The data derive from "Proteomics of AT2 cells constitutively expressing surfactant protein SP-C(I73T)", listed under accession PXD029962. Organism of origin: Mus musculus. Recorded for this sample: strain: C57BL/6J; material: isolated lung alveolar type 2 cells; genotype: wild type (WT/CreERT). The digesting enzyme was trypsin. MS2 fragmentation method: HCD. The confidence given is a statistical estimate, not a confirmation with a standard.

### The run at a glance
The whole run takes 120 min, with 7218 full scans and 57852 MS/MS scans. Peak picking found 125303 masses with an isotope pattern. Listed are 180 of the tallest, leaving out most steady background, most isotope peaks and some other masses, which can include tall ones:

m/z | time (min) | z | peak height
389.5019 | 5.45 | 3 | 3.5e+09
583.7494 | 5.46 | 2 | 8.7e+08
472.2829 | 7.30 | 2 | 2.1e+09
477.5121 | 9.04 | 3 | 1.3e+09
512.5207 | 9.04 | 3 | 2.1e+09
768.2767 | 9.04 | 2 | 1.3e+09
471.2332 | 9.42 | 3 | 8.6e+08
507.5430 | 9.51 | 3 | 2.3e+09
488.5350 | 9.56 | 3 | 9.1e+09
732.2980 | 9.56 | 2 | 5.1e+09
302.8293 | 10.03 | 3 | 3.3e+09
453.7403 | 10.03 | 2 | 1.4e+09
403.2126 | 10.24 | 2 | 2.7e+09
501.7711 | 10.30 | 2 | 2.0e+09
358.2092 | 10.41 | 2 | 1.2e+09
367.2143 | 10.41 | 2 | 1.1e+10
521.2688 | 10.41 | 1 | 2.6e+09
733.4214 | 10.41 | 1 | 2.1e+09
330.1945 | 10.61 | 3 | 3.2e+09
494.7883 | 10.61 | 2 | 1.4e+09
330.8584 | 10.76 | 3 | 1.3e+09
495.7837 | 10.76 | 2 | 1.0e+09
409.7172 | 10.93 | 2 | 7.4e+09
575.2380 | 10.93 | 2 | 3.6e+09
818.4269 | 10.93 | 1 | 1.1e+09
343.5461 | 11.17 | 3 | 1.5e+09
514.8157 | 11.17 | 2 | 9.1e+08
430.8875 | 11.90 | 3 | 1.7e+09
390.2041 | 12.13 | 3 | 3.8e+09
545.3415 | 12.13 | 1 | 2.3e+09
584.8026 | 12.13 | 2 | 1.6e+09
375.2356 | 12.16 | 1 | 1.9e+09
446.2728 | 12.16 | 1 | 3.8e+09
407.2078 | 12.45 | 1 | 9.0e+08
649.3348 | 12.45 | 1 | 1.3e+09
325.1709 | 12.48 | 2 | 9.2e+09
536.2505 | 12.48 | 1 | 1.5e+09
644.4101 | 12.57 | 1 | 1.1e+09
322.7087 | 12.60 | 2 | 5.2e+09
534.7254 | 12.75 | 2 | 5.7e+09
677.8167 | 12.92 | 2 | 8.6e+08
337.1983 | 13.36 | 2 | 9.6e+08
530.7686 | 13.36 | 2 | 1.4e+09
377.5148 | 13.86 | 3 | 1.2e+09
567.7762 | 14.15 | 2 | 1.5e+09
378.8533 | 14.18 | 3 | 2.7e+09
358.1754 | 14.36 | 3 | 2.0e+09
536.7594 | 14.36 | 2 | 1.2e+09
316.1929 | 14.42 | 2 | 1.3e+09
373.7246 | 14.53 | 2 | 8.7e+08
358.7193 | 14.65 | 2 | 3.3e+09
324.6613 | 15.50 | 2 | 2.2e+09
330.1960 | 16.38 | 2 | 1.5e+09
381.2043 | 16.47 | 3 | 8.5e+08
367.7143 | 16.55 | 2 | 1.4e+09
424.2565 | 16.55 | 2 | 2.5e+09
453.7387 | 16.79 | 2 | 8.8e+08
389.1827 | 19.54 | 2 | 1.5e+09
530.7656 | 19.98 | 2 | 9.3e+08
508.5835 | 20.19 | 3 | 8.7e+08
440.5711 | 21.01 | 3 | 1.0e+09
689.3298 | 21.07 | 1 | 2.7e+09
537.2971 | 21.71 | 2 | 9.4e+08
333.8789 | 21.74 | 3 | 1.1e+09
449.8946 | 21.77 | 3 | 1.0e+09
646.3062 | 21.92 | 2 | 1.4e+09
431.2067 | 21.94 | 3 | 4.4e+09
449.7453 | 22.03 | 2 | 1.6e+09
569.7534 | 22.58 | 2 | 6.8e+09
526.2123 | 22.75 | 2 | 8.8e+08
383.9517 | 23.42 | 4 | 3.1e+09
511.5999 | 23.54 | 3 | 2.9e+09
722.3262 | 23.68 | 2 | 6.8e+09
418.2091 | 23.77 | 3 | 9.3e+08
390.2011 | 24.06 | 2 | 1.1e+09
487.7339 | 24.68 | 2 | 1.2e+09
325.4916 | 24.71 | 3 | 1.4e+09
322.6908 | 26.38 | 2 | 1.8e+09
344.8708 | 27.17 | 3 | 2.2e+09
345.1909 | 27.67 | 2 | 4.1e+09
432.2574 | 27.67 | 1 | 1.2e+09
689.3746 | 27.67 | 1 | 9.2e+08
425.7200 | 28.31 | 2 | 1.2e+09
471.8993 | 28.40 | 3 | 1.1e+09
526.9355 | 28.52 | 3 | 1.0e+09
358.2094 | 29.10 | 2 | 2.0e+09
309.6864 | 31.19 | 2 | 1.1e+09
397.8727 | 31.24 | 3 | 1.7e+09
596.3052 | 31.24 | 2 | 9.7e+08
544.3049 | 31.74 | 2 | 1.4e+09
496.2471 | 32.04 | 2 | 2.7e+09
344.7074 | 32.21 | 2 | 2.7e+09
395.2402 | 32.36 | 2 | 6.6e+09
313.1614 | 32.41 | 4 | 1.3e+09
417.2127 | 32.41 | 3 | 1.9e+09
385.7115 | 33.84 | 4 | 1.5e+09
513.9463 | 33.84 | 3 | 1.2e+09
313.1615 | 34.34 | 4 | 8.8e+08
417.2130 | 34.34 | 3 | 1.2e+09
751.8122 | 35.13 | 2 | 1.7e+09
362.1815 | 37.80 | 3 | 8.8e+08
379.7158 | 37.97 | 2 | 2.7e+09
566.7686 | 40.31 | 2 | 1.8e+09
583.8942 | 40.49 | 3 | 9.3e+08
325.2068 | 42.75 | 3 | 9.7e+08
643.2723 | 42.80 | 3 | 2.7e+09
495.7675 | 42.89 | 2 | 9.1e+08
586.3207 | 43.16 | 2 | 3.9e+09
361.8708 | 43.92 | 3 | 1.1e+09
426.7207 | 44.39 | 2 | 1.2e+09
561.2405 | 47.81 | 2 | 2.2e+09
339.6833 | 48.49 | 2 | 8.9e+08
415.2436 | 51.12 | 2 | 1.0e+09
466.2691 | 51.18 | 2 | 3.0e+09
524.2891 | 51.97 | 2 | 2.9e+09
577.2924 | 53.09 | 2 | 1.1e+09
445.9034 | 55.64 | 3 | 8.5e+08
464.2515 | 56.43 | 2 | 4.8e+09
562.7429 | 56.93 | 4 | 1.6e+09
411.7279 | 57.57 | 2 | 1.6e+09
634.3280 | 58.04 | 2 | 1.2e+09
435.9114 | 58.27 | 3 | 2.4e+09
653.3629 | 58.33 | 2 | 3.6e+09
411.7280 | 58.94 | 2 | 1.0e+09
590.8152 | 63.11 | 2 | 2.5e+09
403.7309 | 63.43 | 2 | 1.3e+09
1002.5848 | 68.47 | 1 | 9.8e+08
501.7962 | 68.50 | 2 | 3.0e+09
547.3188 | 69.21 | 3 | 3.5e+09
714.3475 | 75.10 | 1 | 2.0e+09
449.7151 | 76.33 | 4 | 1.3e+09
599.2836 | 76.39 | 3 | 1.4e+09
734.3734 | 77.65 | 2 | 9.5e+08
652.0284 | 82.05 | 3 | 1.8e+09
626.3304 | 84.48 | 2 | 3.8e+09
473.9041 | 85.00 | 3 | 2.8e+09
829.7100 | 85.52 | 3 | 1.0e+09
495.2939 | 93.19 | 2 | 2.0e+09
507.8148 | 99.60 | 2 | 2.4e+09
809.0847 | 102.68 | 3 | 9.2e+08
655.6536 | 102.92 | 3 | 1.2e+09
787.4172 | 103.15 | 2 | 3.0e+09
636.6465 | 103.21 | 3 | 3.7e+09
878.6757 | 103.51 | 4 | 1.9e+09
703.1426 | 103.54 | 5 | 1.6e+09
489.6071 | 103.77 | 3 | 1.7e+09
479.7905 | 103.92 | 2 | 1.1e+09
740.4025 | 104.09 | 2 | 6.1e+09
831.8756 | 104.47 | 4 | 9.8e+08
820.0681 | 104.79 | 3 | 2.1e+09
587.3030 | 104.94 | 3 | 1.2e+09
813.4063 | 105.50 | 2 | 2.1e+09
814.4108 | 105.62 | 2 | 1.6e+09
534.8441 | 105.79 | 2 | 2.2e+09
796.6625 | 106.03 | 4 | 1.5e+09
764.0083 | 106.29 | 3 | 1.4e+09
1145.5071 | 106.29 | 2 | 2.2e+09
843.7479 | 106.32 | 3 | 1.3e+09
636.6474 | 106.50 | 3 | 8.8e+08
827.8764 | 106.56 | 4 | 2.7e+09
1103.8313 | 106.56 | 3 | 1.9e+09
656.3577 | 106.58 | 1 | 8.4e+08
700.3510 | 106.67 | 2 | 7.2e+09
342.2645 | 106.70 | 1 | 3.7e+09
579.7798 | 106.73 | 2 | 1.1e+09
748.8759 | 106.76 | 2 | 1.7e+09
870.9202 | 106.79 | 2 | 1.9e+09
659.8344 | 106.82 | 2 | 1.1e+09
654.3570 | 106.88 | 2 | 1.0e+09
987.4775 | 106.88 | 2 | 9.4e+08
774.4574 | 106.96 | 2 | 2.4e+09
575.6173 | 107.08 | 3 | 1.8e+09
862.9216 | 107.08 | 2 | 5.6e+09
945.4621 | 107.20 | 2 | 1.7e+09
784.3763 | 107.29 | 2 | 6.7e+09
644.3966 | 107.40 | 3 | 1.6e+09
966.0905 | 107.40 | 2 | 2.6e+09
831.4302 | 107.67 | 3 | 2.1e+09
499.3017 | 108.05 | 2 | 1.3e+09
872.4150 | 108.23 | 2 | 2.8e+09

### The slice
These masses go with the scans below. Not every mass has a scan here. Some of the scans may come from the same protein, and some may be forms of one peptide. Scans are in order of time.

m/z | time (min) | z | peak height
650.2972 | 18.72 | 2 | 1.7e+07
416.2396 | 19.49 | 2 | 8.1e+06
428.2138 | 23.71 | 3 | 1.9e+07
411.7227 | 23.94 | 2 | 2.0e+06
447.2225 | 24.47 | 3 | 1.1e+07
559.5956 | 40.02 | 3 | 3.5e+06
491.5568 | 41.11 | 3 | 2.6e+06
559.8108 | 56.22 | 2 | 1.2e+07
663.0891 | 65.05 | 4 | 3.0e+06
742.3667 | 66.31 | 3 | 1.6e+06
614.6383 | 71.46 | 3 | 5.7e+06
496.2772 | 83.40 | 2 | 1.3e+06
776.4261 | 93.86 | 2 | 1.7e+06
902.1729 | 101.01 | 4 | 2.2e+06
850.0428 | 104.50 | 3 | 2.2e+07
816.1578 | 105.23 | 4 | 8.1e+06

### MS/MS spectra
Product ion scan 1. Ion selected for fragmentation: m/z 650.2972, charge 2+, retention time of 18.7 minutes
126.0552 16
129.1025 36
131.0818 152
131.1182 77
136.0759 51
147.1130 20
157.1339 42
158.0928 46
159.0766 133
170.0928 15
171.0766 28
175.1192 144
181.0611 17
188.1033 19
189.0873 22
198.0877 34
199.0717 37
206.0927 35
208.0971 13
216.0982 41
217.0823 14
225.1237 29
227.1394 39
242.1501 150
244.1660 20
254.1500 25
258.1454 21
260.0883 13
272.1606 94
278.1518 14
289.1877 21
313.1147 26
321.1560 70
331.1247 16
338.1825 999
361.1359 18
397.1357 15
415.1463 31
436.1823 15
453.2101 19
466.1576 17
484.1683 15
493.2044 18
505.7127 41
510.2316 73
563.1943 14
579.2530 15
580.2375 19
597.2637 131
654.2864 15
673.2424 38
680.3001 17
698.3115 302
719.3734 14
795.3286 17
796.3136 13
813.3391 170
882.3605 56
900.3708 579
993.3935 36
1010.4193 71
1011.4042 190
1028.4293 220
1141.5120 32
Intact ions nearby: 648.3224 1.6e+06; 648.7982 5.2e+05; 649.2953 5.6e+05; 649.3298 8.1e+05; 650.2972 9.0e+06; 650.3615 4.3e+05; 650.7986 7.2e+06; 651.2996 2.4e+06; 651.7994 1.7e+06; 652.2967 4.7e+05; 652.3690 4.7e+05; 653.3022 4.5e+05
Candidate: SAIQSDTSGDYR - secure, 99%
Source protein: Annexin A3 (Anxa3, O35639)
Fragment matches: [(175.1192, "y1+"), (338.1825, "y2+"), (453.2101, "y3+"), (510.2316, "y4+"), (597.2637, "y5+"), (698.3115, "y6+"), (813.3391, "y7+"), (900.3708, "y8+"), (1028.4293, "y9+"), (1141.5120, "y10+"), (159.0766, "b2+"), (272.1606, "b3+"), (158.0928, "y1-NH3+"), (321.1560, "y2-NH3+"), (436.1823, "y3-NH3+"), (493.2044, "y4-NH3+"), (579.2530, "y5-H2O+"), (580.2375, "y5-NH3+"), (680.3001, "y6-H2O+"), (795.3286, "y7-H2O+"), (796.3136, "y7-NH3+"), (882.3605, "y8-H2O+"), (1010.4193, "y9-H2O+"), (1011.4042, "y9-NH3+"), (505.7127, "y9-H2O++"), (254.1500, "b3-H2O+"), (131.0818, "a2+"), (244.1660, "a3+"), (171.0766, "TS-H2O internal"), (188.1033, "QS-CO internal"), (189.0873, "TS internal"), (198.0877, "QS-H2O internal"), (199.0717, "DT-H2O internal"), (216.0982, "QS internal"), (217.0823, "DT internal"), (242.1501, "IQ internal"), (260.0883, "SGD internal"), (313.1147, "QSD-H2O internal"), (331.1247, "QSD internal"), (361.1359, "DTSG internal"), (136.0759, "imm(Y)")]

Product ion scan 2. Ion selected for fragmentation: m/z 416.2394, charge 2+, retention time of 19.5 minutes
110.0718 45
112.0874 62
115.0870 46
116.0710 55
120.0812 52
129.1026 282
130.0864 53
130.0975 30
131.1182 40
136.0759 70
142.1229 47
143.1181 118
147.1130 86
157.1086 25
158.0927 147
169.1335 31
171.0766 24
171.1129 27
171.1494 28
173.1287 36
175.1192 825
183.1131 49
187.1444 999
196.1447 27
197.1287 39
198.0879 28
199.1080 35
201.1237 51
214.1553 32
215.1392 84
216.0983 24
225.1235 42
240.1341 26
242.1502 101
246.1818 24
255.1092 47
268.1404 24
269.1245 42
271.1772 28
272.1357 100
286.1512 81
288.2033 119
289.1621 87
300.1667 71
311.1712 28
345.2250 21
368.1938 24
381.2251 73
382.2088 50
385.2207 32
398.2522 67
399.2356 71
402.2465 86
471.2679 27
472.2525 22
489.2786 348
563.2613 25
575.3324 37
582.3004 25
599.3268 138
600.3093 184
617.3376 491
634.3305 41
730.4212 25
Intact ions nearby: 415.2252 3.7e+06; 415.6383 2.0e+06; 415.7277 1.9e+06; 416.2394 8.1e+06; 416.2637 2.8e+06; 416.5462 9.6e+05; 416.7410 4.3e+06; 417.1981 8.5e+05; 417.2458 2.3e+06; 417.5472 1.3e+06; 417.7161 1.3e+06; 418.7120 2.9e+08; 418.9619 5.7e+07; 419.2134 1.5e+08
Candidate: TLQSLNR - secure, 99%
Source protein: Nesprin-2 (Syne2, Q6ZWQ0)
Fragment matches: [(175.1192, "y1+"), (289.1621, "y2+"), (402.2465, "y3+"), (489.2786, "y4+"), (617.3376, "y5+"), (730.4212, "y6+"), (215.1392, "b2+"), (157.1086, "y1-H2O+"), (158.0927, "y1-NH3+"), (272.1357, "y2-NH3+"), (385.2207, "y3-NH3+"), (471.2679, "y4-H2O+"), (472.2525, "y4-NH3+"), (599.3268, "y5-H2O+"), (600.3093, "y5-NH3+"), (300.1667, "y5-H2O++"), (197.1287, "b2-H2O+"), (187.1444, "a2+"), (173.1287, "SL-CO internal"), (183.1131, "SL-H2O internal"), (198.0879, "QS-H2O internal"), (201.1237, "SL internal"), (214.1553, "LQ-CO internal"), (216.0983, "QS internal"), (242.1502, "LQ internal"), (112.0874, "imm(R-NH3)")]

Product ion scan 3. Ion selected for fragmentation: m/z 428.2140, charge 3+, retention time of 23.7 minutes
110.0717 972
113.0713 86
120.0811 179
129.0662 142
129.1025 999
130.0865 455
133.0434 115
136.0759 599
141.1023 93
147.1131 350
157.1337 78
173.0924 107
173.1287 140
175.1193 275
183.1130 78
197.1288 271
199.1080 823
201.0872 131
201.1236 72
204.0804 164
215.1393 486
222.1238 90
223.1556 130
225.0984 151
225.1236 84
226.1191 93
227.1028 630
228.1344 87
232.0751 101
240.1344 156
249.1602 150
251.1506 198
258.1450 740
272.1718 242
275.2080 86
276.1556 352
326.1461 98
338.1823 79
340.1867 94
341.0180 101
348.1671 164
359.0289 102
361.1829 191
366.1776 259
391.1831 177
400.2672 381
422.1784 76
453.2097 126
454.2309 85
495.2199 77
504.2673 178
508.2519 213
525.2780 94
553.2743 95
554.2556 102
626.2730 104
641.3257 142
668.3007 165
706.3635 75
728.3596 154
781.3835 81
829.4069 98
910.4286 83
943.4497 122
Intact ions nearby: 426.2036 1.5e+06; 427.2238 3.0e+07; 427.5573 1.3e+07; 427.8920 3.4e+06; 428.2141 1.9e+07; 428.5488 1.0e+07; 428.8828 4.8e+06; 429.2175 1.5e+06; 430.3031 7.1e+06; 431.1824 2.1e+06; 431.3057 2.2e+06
Candidate: PEINTSHLDEK - secure, 99%
Source protein: Isopentenyl-diphosphate Delta-isomerase 1 (Idi1, P58044)
Fragment matches: [(147.1131, "y1+"), (276.1556, "y2+"), (391.1831, "y3+"), (504.2673, "y4+"), (641.3257, "y5+"), (728.3596, "y6+"), (829.4069, "y7+"), (943.4497, "y8+"), (227.1028, "b2+"), (340.1867, "b3+"), (454.2309, "b4+"), (129.1025, "y1-H2O+"), (130.0865, "y1-NH3+"), (258.1450, "y2-H2O+"), (199.1080, "a2+"), (326.1461, "TSH internal"), (338.1823, "SHL internal"), (366.1776, "HLD internal"), (453.2097, "SHLD internal"), (495.2199, "HLDE internal"), (110.0717, "imm(H)")]

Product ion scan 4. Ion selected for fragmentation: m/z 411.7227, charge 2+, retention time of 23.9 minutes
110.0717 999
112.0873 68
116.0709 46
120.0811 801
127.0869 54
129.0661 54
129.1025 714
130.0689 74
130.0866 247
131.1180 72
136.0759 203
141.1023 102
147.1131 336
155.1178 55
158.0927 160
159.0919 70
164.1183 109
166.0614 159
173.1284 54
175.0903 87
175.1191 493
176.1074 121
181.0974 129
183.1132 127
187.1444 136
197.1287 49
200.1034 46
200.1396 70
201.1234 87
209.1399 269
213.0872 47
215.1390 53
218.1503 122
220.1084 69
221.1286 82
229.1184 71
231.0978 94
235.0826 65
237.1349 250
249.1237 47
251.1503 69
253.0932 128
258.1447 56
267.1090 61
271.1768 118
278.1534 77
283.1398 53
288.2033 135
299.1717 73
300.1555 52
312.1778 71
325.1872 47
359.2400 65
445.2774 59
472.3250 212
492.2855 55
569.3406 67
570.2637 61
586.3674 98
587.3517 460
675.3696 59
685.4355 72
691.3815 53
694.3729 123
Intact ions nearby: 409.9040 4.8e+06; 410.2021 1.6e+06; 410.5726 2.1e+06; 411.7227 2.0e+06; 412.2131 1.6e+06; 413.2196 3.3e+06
Candidate: FTELNAK - probable, 95%
Source protein: Nesprin-2 (Syne2, Q6ZWQ0)
Fragment matches: [(147.1131, "y1+"), (218.1503, "y2+"), (445.2774, "y4+"), (675.3696, "y6+"), (249.1237, "b2+"), (129.1025, "y1-H2O+"), (130.0866, "y1-NH3+"), (200.1396, "y2-H2O+"), (201.1234, "y2-NH3+"), (221.1286, "a2+"), (120.0811, "imm(F)")]

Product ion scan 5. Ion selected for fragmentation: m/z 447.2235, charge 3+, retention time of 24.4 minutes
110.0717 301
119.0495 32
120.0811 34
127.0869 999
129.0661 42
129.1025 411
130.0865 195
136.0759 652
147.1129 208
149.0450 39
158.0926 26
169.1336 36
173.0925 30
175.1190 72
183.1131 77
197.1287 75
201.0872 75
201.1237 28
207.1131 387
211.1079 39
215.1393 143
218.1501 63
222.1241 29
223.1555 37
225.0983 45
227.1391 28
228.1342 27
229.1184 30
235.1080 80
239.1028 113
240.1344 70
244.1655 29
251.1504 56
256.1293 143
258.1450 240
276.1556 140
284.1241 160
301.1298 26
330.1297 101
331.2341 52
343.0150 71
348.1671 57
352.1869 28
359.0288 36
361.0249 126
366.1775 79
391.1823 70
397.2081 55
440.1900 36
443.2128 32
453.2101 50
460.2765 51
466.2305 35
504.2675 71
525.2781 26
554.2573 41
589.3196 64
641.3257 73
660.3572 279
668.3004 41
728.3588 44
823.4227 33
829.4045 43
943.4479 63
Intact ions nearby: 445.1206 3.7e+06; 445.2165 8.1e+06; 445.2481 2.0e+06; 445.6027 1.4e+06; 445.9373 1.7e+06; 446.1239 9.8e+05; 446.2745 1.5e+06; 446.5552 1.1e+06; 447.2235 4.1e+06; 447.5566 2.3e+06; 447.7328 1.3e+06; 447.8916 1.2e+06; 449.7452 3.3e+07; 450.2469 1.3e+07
Compared with scan 3, this peptide measures about 57.03 Da heavier. Shared peaks include scan 3's y1+, y2+, y3+, y4+, y5+, y6+, y7+ and y8+. Shifted by that mass: scan 3's b2+ to 284.1241, b3+ to 397.2081.
Candidate: [+57.0215]-PEINTSHLDEK - uncertain, 60%; else PE[+57.0215]INTSHLDEK - outside chance, 10%
Too few site-determining ions to place the modification firmly.
Source protein: Isopentenyl-diphosphate Delta-isomerase 1 (Idi1, P58044), if the peptide is right
Fragment matches for the leading candidate: [(147.1129, "y1+"), (276.1556, "y2+"), (391.1823, "y3+"), (504.2675, "y4+"), (641.3257, "y5+"), (728.3588, "y6+"), (829.4045, "y7+"), (943.4479, "y8+"), (284.1241, "b2+"), (397.2081, "b3+"), (129.1025, "y1-H2O+"), (130.0865, "y1-NH3+"), (258.1450, "y2-H2O+"), (466.2305, "b8-H2O++"), (127.0869, "a1+"), (256.1293, "a2+"), (201.1237, "LD-CO internal"), (223.1555, "HL-CO internal"), (225.0983, "SH internal"), (228.1342, "IN internal"), (229.1184, "LD internal"), (251.1504, "HL internal"), (366.1775, "HLD internal"), (440.1900, "NTSH internal"), (453.2101, "SHLD internal"), (110.0717, "imm(H)")]

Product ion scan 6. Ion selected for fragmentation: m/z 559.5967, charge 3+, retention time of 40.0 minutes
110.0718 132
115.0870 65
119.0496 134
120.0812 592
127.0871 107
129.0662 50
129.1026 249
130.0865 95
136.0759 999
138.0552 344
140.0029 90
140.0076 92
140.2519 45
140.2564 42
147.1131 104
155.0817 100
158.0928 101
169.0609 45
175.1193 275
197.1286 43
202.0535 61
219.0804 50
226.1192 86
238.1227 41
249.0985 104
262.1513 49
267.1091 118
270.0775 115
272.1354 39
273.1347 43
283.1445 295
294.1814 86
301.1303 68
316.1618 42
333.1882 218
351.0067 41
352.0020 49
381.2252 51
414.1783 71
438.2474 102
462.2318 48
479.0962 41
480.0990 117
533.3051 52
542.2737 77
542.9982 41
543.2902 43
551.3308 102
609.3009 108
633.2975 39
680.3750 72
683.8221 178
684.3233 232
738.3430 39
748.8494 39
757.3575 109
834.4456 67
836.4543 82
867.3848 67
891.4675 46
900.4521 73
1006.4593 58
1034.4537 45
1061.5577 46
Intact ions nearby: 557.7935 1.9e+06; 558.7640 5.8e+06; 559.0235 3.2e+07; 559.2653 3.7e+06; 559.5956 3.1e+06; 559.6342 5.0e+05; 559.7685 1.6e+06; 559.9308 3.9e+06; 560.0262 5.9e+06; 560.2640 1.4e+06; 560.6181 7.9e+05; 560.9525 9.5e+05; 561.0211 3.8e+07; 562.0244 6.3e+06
Candidate: YFTNQREEFEGTR - secure, 99%
Source protein: Nesprin-2 (Syne2, Q6ZWQ0)
Fragment matches: [(175.1193, "y1+"), (333.1882, "y3+"), (462.2318, "y4+"), (609.3009, "y5+"), (738.3430, "y6+"), (867.3848, "y7+"), (633.2975, "y10++"), (683.8221, "y11++"), (757.3575, "y12++"), (158.0928, "y1-NH3+"), (316.1618, "y3-NH3+"), (1006.4593, "y8-NH3+"), (748.8494, "y12-NH3++"), (283.1445, "a2+"), (120.0812, "imm(F)"), (136.0759, "imm(Y)"), (684.3233, "y11++ iso1")]

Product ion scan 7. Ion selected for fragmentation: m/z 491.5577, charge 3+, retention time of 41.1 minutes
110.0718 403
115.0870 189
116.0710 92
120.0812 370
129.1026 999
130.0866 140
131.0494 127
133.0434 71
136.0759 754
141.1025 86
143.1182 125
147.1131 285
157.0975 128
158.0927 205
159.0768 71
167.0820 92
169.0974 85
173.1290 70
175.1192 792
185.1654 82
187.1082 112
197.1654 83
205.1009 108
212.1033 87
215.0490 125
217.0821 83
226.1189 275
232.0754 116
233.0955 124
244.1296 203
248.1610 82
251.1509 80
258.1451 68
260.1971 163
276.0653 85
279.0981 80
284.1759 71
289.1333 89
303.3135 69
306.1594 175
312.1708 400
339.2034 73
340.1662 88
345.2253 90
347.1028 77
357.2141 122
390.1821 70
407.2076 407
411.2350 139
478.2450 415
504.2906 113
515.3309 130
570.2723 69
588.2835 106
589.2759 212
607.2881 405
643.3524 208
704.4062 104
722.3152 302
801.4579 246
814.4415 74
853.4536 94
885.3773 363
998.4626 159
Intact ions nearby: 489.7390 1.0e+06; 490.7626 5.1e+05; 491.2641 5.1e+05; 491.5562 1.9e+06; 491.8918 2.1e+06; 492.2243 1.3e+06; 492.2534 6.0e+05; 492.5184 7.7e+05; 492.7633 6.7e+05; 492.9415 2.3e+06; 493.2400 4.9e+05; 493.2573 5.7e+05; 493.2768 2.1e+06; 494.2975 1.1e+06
Candidate: AC[+57.0215]DKLYDEATMR - secure, 99%
Source protein: Nesprin-2 (Syne2, Q6ZWQ0)
Fragment matches: [(175.1192, "y1+"), (306.1594, "y2+"), (407.2076, "y3+"), (478.2450, "y4+"), (607.2881, "y5+"), (722.3152, "y6+"), (885.3773, "y7+"), (998.4626, "y8+"), (232.0754, "b2+"), (347.1028, "b3+"), (588.2835, "b5+"), (158.0927, "y1-NH3+"), (289.1333, "y2-NH3+"), (390.1821, "y3-NH3+"), (589.2759, "y5-H2O+"), (570.2723, "b5-H2O+"), (357.2141, "DKL internal"), (133.0434, "imm(C(cam))"), (136.0759, "imm(Y)")]

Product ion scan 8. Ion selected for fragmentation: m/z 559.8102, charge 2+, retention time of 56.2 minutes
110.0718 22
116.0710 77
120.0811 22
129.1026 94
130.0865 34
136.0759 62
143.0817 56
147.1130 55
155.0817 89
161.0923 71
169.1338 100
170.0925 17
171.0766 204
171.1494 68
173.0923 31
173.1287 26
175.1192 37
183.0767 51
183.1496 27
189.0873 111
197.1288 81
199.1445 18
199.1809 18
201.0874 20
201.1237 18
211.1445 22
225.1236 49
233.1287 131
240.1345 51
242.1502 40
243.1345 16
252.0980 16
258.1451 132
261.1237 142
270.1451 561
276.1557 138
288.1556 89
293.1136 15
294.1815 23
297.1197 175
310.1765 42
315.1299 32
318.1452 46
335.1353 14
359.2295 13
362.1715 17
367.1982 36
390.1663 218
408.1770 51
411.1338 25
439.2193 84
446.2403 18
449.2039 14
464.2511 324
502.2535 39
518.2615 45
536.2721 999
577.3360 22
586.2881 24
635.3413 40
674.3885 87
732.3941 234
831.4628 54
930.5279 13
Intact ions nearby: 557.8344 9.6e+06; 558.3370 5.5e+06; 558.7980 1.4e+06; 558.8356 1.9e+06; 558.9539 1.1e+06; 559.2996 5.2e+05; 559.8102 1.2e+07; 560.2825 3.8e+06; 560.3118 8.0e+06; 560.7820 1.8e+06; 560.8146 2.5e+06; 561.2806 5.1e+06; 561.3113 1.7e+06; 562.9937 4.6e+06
Candidate: STVVPVPYEK - secure, 99%
Source protein: General transcription factor II-I (Gtf2i, Q9ESZ8)
Fragment matches: [(147.1130, "y1+"), (276.1557, "y2+"), (439.2193, "y3+"), (536.2721, "y4+"), (635.3413, "y5+"), (732.3941, "y6+"), (831.4628, "y7+"), (930.5279, "y8+"), (189.0873, "b2+"), (288.1556, "b3+"), (129.1026, "y1-H2O+"), (130.0865, "y1-NH3+"), (258.1451, "y2-H2O+"), (518.2615, "y4-H2O+"), (171.0766, "b2-H2O+"), (270.1451, "b3-H2O+"), (161.0923, "a2+"), (169.1338, "VP-CO internal"), (171.1494, "VV-CO internal"), (173.1287, "TV-CO internal"), (197.1288, "VP internal"), (199.1445, "VV internal"), (201.1237, "TV internal"), (233.1287, "PY-CO internal"), (261.1237, "PY internal"), (293.1136, "YE internal"), (294.1815, "PVP internal"), (390.1663, "PYE internal"), (586.2881, "PVPYE internal"), (136.0759, "imm(Y)")]
Likely co-fragmented peptide: EANMPLPGYK/2 at m/z 560.28, with b2+ 201.0874, y2+ 310.1765, b3+ 315.1299, y3+ 367.1982, y4+ 464.2511, y5+ 577.3360, y6+ 674.3885

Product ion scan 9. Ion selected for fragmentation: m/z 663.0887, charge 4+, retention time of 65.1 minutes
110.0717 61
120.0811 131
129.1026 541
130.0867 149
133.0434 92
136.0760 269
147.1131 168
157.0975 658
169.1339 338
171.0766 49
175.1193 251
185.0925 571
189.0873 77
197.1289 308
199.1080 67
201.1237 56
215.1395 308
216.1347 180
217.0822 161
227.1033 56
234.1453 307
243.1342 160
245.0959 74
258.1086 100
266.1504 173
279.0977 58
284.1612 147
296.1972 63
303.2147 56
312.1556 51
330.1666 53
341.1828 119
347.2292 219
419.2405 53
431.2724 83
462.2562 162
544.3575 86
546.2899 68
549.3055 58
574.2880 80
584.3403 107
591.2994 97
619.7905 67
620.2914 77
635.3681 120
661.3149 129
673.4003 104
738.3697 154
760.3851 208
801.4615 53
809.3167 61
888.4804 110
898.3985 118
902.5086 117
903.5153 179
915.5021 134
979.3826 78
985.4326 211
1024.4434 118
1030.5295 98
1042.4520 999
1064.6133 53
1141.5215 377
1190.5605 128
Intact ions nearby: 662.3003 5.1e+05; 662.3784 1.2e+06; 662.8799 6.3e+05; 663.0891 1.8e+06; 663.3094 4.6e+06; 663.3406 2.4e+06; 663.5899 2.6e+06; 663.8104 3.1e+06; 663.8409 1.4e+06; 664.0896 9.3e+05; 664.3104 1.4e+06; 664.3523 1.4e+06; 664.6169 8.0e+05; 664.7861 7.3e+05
Candidate: IESELSKPVVYDVC[+57.0215]DNQEIQKR - secure, 99%
Source protein: Nesprin-2 (Syne2, Q6ZWQ0)
Fragment matches: [(175.1193, "y1+"), (303.2147, "y2+"), (431.2724, "y3+"), (544.3575, "y4+"), (673.4003, "y5+"), (801.4615, "y6+"), (915.5021, "y7+"), (1030.5295, "y8+"), (1190.5605, "y9+"), (243.1342, "b2+"), (330.1666, "b3+"), (312.1556, "b3-H2O+"), (215.1395, "a2+"), (133.0434, "imm(C(cam))"), (136.0760, "imm(Y)")]
Likely co-fragmented peptide: SPVGSC[+57.0215]FEDLSK/2 at m/z 663.31, with y1+ 147.1131, b2+ 185.0925, y2+ 234.1453, b3+ 284.1612, b4+ 341.1828, y3+ 347.2292, y4+ 462.2562, y5+ 591.2994, y6+ 738.3697, y7+ 898.3985, b9+ 979.3826, y8+ 985.4326, y9+ 1042.4520, y10+ 1141.5215

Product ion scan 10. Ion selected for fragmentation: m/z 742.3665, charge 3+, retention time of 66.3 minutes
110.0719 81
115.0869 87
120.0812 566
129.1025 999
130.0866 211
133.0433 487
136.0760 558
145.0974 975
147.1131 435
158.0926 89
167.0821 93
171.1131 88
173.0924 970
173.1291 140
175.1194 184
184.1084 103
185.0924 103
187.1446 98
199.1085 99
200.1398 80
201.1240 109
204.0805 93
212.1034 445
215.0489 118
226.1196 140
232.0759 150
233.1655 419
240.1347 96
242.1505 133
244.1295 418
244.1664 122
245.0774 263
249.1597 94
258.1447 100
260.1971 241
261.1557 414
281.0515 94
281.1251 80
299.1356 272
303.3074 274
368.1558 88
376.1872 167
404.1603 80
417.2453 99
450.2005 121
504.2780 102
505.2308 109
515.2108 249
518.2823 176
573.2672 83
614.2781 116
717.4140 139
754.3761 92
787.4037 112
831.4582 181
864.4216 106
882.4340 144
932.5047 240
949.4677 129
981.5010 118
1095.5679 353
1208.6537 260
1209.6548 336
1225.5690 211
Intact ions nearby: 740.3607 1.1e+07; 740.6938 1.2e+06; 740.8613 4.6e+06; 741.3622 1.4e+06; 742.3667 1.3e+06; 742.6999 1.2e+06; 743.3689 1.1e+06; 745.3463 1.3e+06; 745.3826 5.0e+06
Candidate: TAAC[+57.0215]PNSSEVLYTNAKEELK - secure, 99%
Source protein: Nesprin-2 (Syne2, Q6ZWQ0)
Fragment matches: [(147.1131, "y1+"), (260.1971, "y2+"), (518.2823, "y4+"), (717.4140, "y6+"), (831.4582, "y7+"), (932.5047, "y8+"), (1095.5679, "y9+"), (1208.6537, "y10+"), (173.0924, "b2+"), (244.1295, "b3+"), (404.1603, "b4+"), (129.1025, "y1-H2O+"), (130.0866, "y1-NH3+"), (226.1196, "b3-H2O+"), (145.0974, "a2+"), (281.1251, "PNS-H2O internal"), (299.1356, "PNS internal"), (450.2005, "YTNA internal"), (515.2108, "PNSSE internal"), (614.2781, "PNSSEV internal"), (133.0433, "imm(C(cam))"), (136.0760, "imm(Y)"), (1209.6548, "y10+ iso1")]

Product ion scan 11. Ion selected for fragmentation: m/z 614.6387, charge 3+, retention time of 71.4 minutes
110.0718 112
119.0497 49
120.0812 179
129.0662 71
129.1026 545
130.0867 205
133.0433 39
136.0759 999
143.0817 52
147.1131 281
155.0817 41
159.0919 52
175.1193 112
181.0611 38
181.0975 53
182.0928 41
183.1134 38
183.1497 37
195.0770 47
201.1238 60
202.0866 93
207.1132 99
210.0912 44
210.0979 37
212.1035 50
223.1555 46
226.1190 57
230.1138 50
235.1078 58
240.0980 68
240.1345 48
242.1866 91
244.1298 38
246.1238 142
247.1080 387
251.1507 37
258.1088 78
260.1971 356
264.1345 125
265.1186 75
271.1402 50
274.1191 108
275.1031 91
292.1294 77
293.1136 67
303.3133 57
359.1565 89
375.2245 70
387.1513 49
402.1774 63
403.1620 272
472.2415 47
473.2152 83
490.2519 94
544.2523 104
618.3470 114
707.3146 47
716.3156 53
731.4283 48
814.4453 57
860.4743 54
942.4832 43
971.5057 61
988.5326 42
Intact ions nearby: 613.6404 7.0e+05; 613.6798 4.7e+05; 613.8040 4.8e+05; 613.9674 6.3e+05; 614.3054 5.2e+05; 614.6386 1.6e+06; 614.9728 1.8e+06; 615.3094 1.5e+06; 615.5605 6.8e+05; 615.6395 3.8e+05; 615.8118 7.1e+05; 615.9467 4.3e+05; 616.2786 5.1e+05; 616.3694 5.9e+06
Candidate: QYQAAYEQELKDDLK - secure, 99%
Source protein: Annexin A3 (Anxa3, O35639)
Fragment matches: [(147.1131, "y1+"), (260.1971, "y2+"), (375.2245, "y3+"), (490.2519, "y4+"), (618.3470, "y5+"), (731.4283, "y6+"), (860.4743, "y7+"), (988.5326, "y8+"), (292.1294, "b2+"), (129.1026, "y1-H2O+"), (130.0867, "y1-NH3+"), (242.1866, "y2-H2O+"), (472.2415, "y4-H2O+"), (971.5057, "y8-NH3+"), (274.1191, "b2-H2O+"), (275.1031, "b2-NH3+"), (402.1774, "b3-H2O+"), (403.1620, "b3-NH3+"), (473.2152, "b4-H2O+"), (544.2523, "b5-H2O+"), (707.3146, "b6-H2O+"), (264.1345, "a2+"), (143.0817, "AA internal"), (207.1132, "AY-CO internal"), (230.1138, "EQ-CO internal"), (235.1078, "AY internal"), (240.0980, "EQ-H2O internal"), (244.1298, "KD internal"), (258.1088, "EQ internal"), (265.1186, "YE-CO internal"), (271.1402, "QAA internal"), (293.1136, "YE internal"), (359.1565, "KDD internal"), (387.1513, "EQE internal"), (136.0759, "imm(Y)")]

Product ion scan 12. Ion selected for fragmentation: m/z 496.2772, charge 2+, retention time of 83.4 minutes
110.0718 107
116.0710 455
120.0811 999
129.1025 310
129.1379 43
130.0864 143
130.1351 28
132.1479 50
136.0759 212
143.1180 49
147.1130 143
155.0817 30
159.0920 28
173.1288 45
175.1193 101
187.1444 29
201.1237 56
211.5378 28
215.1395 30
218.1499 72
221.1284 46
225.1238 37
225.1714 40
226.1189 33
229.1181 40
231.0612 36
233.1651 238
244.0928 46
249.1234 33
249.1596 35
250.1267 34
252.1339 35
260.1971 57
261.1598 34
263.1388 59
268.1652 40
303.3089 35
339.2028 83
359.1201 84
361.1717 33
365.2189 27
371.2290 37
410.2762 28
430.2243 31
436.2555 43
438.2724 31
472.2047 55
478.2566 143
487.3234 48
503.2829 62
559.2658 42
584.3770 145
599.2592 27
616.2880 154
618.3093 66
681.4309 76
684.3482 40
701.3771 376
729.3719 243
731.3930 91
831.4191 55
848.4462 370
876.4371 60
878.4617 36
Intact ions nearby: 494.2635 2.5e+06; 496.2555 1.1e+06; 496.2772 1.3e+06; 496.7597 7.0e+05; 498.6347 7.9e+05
Candidate: LFLDDQLK - secure, 99%
Source protein: Nesprin-2 (Syne2, Q6ZWQ0)
Fragment matches: [(147.1130, "y1+"), (260.1971, "y2+"), (503.2829, "y4+"), (618.3093, "y5+"), (731.3930, "y6+"), (878.4617, "y7+"), (261.1598, "b2+"), (129.1025, "y1-H2O+"), (130.0864, "y1-NH3+"), (371.2290, "y3-NH3+"), (233.1651, "a2+"), (359.1201, "DDQ internal"), (472.2047, "LDDQ internal"), (120.0811, "imm(F)")]
Likely co-fragmented peptide: RIC[+57.0215]EGLFP/2 at m/z 496.25, with y1+ 116.0710, y2+ 263.1388, b3+ 430.2243, b4+ 559.2658, b5+ 616.2880, b6+ 729.3719, b7+ 876.4371

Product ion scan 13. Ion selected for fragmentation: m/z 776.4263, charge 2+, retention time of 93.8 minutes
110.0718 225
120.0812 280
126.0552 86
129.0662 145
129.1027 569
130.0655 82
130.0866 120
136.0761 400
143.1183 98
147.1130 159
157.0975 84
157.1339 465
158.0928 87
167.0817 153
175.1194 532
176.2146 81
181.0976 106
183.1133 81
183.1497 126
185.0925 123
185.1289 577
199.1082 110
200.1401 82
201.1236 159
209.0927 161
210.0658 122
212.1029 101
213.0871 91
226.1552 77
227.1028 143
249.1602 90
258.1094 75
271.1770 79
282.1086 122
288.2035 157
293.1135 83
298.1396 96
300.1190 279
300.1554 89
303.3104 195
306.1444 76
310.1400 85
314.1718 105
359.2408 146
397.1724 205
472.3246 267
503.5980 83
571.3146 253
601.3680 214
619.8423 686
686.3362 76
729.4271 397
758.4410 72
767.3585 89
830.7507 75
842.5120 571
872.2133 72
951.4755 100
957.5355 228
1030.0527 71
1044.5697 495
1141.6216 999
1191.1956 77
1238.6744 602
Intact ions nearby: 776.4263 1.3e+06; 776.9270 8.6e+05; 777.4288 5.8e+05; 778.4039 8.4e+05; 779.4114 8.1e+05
Candidate: LAEPPSDIQEIALR - secure, 99%
Source protein: Nesprin-2 (Syne2, Q6ZWQ0)
Fragment matches: [(175.1194, "y1+"), (288.2035, "y2+"), (359.2408, "y3+"), (472.3246, "y4+"), (601.3680, "y5+"), (729.4271, "y6+"), (842.5120, "y7+"), (957.5355, "y8+"), (1044.5697, "y9+"), (1141.6216, "y10+"), (571.3146, "y10++"), (1238.6744, "y11+"), (619.8423, "y11++"), (185.1289, "b2+"), (314.1718, "b3+"), (951.4755, "b9+"), (158.0928, "y1-NH3+"), (271.1770, "y2-NH3+"), (157.1339, "a2+"), (157.0975, "PS-CO internal"), (167.0817, "PS-H2O internal"), (185.0925, "PS internal"), (199.1082, "EP-CO internal"), (209.0927, "EP-H2O internal"), (227.1028, "EP internal"), (258.1094, "QE internal"), (282.1086, "PSD-H2O internal"), (298.1396, "AEP internal"), (300.1190, "PSD internal"), (397.1724, "PPSD internal")]

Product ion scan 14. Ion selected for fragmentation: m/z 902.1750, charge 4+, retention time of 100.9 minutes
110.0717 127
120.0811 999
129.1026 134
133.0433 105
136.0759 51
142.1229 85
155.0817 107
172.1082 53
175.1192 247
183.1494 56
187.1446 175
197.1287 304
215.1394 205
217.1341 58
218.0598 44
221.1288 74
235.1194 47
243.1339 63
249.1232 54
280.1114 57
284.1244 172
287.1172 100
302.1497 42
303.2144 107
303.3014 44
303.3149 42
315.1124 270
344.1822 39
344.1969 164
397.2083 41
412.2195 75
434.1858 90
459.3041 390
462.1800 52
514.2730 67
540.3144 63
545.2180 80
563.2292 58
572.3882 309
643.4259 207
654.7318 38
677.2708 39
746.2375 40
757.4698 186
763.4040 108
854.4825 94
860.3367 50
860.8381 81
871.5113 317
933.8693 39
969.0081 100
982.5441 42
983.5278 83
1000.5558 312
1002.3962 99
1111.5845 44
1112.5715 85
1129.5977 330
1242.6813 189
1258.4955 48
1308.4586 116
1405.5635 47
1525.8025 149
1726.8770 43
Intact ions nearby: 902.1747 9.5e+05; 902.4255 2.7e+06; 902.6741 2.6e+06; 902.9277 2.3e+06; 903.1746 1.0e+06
Candidate: ITFPGC[+57.0215]FTNSC[+57.0215]C[+57.0215]SHPLSNPGELEENNAIGVKR - probable, 90%
Source protein: Isopentenyl-diphosphate Delta-isomerase 1 (Idi1, P58044)
Fragment matches: [(175.1192, "y1+"), (303.2144, "y2+"), (459.3041, "y4+"), (572.3882, "y5+"), (643.4259, "y6+"), (757.4698, "y7+"), (871.5113, "y8+"), (1000.5558, "y9+"), (1129.5977, "y10+"), (1242.6813, "y11+"), (1525.8025, "y14+"), (763.4040, "y14++"), (1726.8770, "y16+"), (969.0081, "y18++"), (215.1394, "b2+"), (854.4825, "y8-NH3+"), (982.5441, "y9-H2O+"), (983.5278, "y9-NH3+"), (1111.5845, "y10-H2O+"), (1112.5715, "y10-NH3+"), (197.1287, "b2-H2O+"), (344.1969, "b3-H2O+"), (187.1446, "a2+"), (155.0817, "PG internal"), (218.0598, "GC[+57.0215] internal"), (221.1288, "TF-CO internal"), (235.1194, "HP internal"), (243.1339, "EL internal"), (249.1232, "TF internal"), (284.1244, "PGE internal"), (302.1497, "FPG internal"), (315.1124, "PGC[+57.0215] internal"), (397.2083, "PGEL internal"), (412.2195, "PLSN internal"), (462.1800, "FPGC[+57.0215] internal"), (563.2292, "PGC[+57.0215]FT internal"), (677.2708, "PGC[+57.0215]FTN internal"), (110.0717, "imm(H)"), (120.0811, "imm(F)"), (133.0433, "imm(C(cam))")]

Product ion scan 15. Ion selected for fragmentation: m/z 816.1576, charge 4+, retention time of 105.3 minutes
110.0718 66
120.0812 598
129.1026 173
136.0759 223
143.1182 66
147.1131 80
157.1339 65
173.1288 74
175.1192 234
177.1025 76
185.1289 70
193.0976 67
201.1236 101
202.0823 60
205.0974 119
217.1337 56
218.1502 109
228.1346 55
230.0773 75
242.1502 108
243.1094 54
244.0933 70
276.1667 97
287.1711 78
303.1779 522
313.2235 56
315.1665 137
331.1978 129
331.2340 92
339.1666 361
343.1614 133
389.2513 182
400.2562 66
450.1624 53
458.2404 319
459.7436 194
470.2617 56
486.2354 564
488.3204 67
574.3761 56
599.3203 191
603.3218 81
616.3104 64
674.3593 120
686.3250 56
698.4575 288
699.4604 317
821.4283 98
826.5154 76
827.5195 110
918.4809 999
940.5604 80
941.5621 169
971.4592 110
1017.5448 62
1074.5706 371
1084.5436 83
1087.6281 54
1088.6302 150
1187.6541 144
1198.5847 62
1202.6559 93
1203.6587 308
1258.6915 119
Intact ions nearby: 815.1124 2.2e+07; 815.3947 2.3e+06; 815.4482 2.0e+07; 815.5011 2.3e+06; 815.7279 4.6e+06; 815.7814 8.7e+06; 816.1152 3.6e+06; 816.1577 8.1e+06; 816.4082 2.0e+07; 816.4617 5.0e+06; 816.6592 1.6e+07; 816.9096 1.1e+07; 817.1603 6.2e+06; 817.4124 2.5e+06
Candidate: FGSSVAHLGDLNQDGYNDIAIGVPFAGKDQR - secure, 99%
Source protein: Integrin alpha-8 (Itga8, A2ARA8)
Fragment matches: [(175.1192, "y1+"), (303.1779, "y2+"), (603.3218, "y5+"), (674.3593, "y6+"), (821.4283, "y7+"), (918.4809, "y8+"), (459.7436, "y8++"), (1017.5448, "y9+"), (1074.5706, "y10+"), (1187.6541, "y11+"), (1258.6915, "y12+"), (205.0974, "b2+"), (686.3250, "b7+"), (971.4592, "b10+"), (486.2354, "b10++"), (1084.5436, "b11+"), (1198.5847, "b12+"), (177.1025, "a2+"), (157.1339, "IA-CO internal"), (185.1289, "IA internal"), (202.0823, "ND-CO internal"), (228.1346, "LN internal"), (230.0773, "ND internal"), (242.1502, "AIG internal"), (243.1094, "NQ internal"), (244.0933, "QD internal"), (343.1614, "DLN internal"), (450.1624, "DGYN internal"), (616.3104, "PFAGKD internal"), (110.0718, "imm(H)"), (120.0812, "imm(F)"), (136.0759, "imm(Y)")]

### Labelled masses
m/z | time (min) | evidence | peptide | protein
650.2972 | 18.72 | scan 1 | SAIQSDTSGDYR | Anxa3
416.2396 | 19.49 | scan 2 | TLQSLNR | Syne2
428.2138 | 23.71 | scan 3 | PEINTSHLDEK | Idi1
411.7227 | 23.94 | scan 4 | FTELNAK | Syne2
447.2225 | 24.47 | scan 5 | [+57.0215]-PEINTSHLDEK (uncertain) | Idi1, if the peptide is right
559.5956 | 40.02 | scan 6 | YFTNQREEFEGTR | Syne2
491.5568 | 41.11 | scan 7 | AC[+57.0215]DKLYDEATMR | Syne2
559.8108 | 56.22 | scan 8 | STVVPVPYEK | Gtf2i
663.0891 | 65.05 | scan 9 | IESELSKPVVYDVC[+57.0215]DNQEIQKR | Syne2
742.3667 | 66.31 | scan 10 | TAAC[+57.0215]PNSSEVLYTNAKEELK | Syne2
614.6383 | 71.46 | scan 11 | QYQAAYEQELKDDLK | Anxa3
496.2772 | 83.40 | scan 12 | LFLDDQLK | Syne2
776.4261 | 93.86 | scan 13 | LAEPPSDIQEIALR | Syne2
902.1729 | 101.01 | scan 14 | ITFPGC[+57.0215]FTNSC[+57.0215]C[+57.0215]SHPLSNPGELEENNAIGVKR | Idi1
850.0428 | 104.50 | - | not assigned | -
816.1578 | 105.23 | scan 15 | FGSSVAHLGDLNQDGYNDIAIGVPFAGKDQR | Itga8

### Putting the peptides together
- Scans 1 and 11: 2 peptides of Annexin A3 (Anxa3, O35639). These scans cover residues 59-73 and 301-312 of its 323 residues.
- Scans 2, 4, 6, 7, 9, 10, 12 and 13: 8 peptides of Nesprin-2 (Syne2, Q6ZWQ0). These scans cover residues 2901-2908, 4388-4394, 5267-5278, 5554-5560, 6028-6049, 6145-6164, 6229-6241 and 6564-6577 of its 6874 residues.
- Scans 3 and 14: 2 peptides of Isopentenyl-diphosphate Delta-isomerase 1 (Idi1, P58044). These scans cover residues 2-12 and 75-106 of its 227 residues. Scan 5 may belong here too.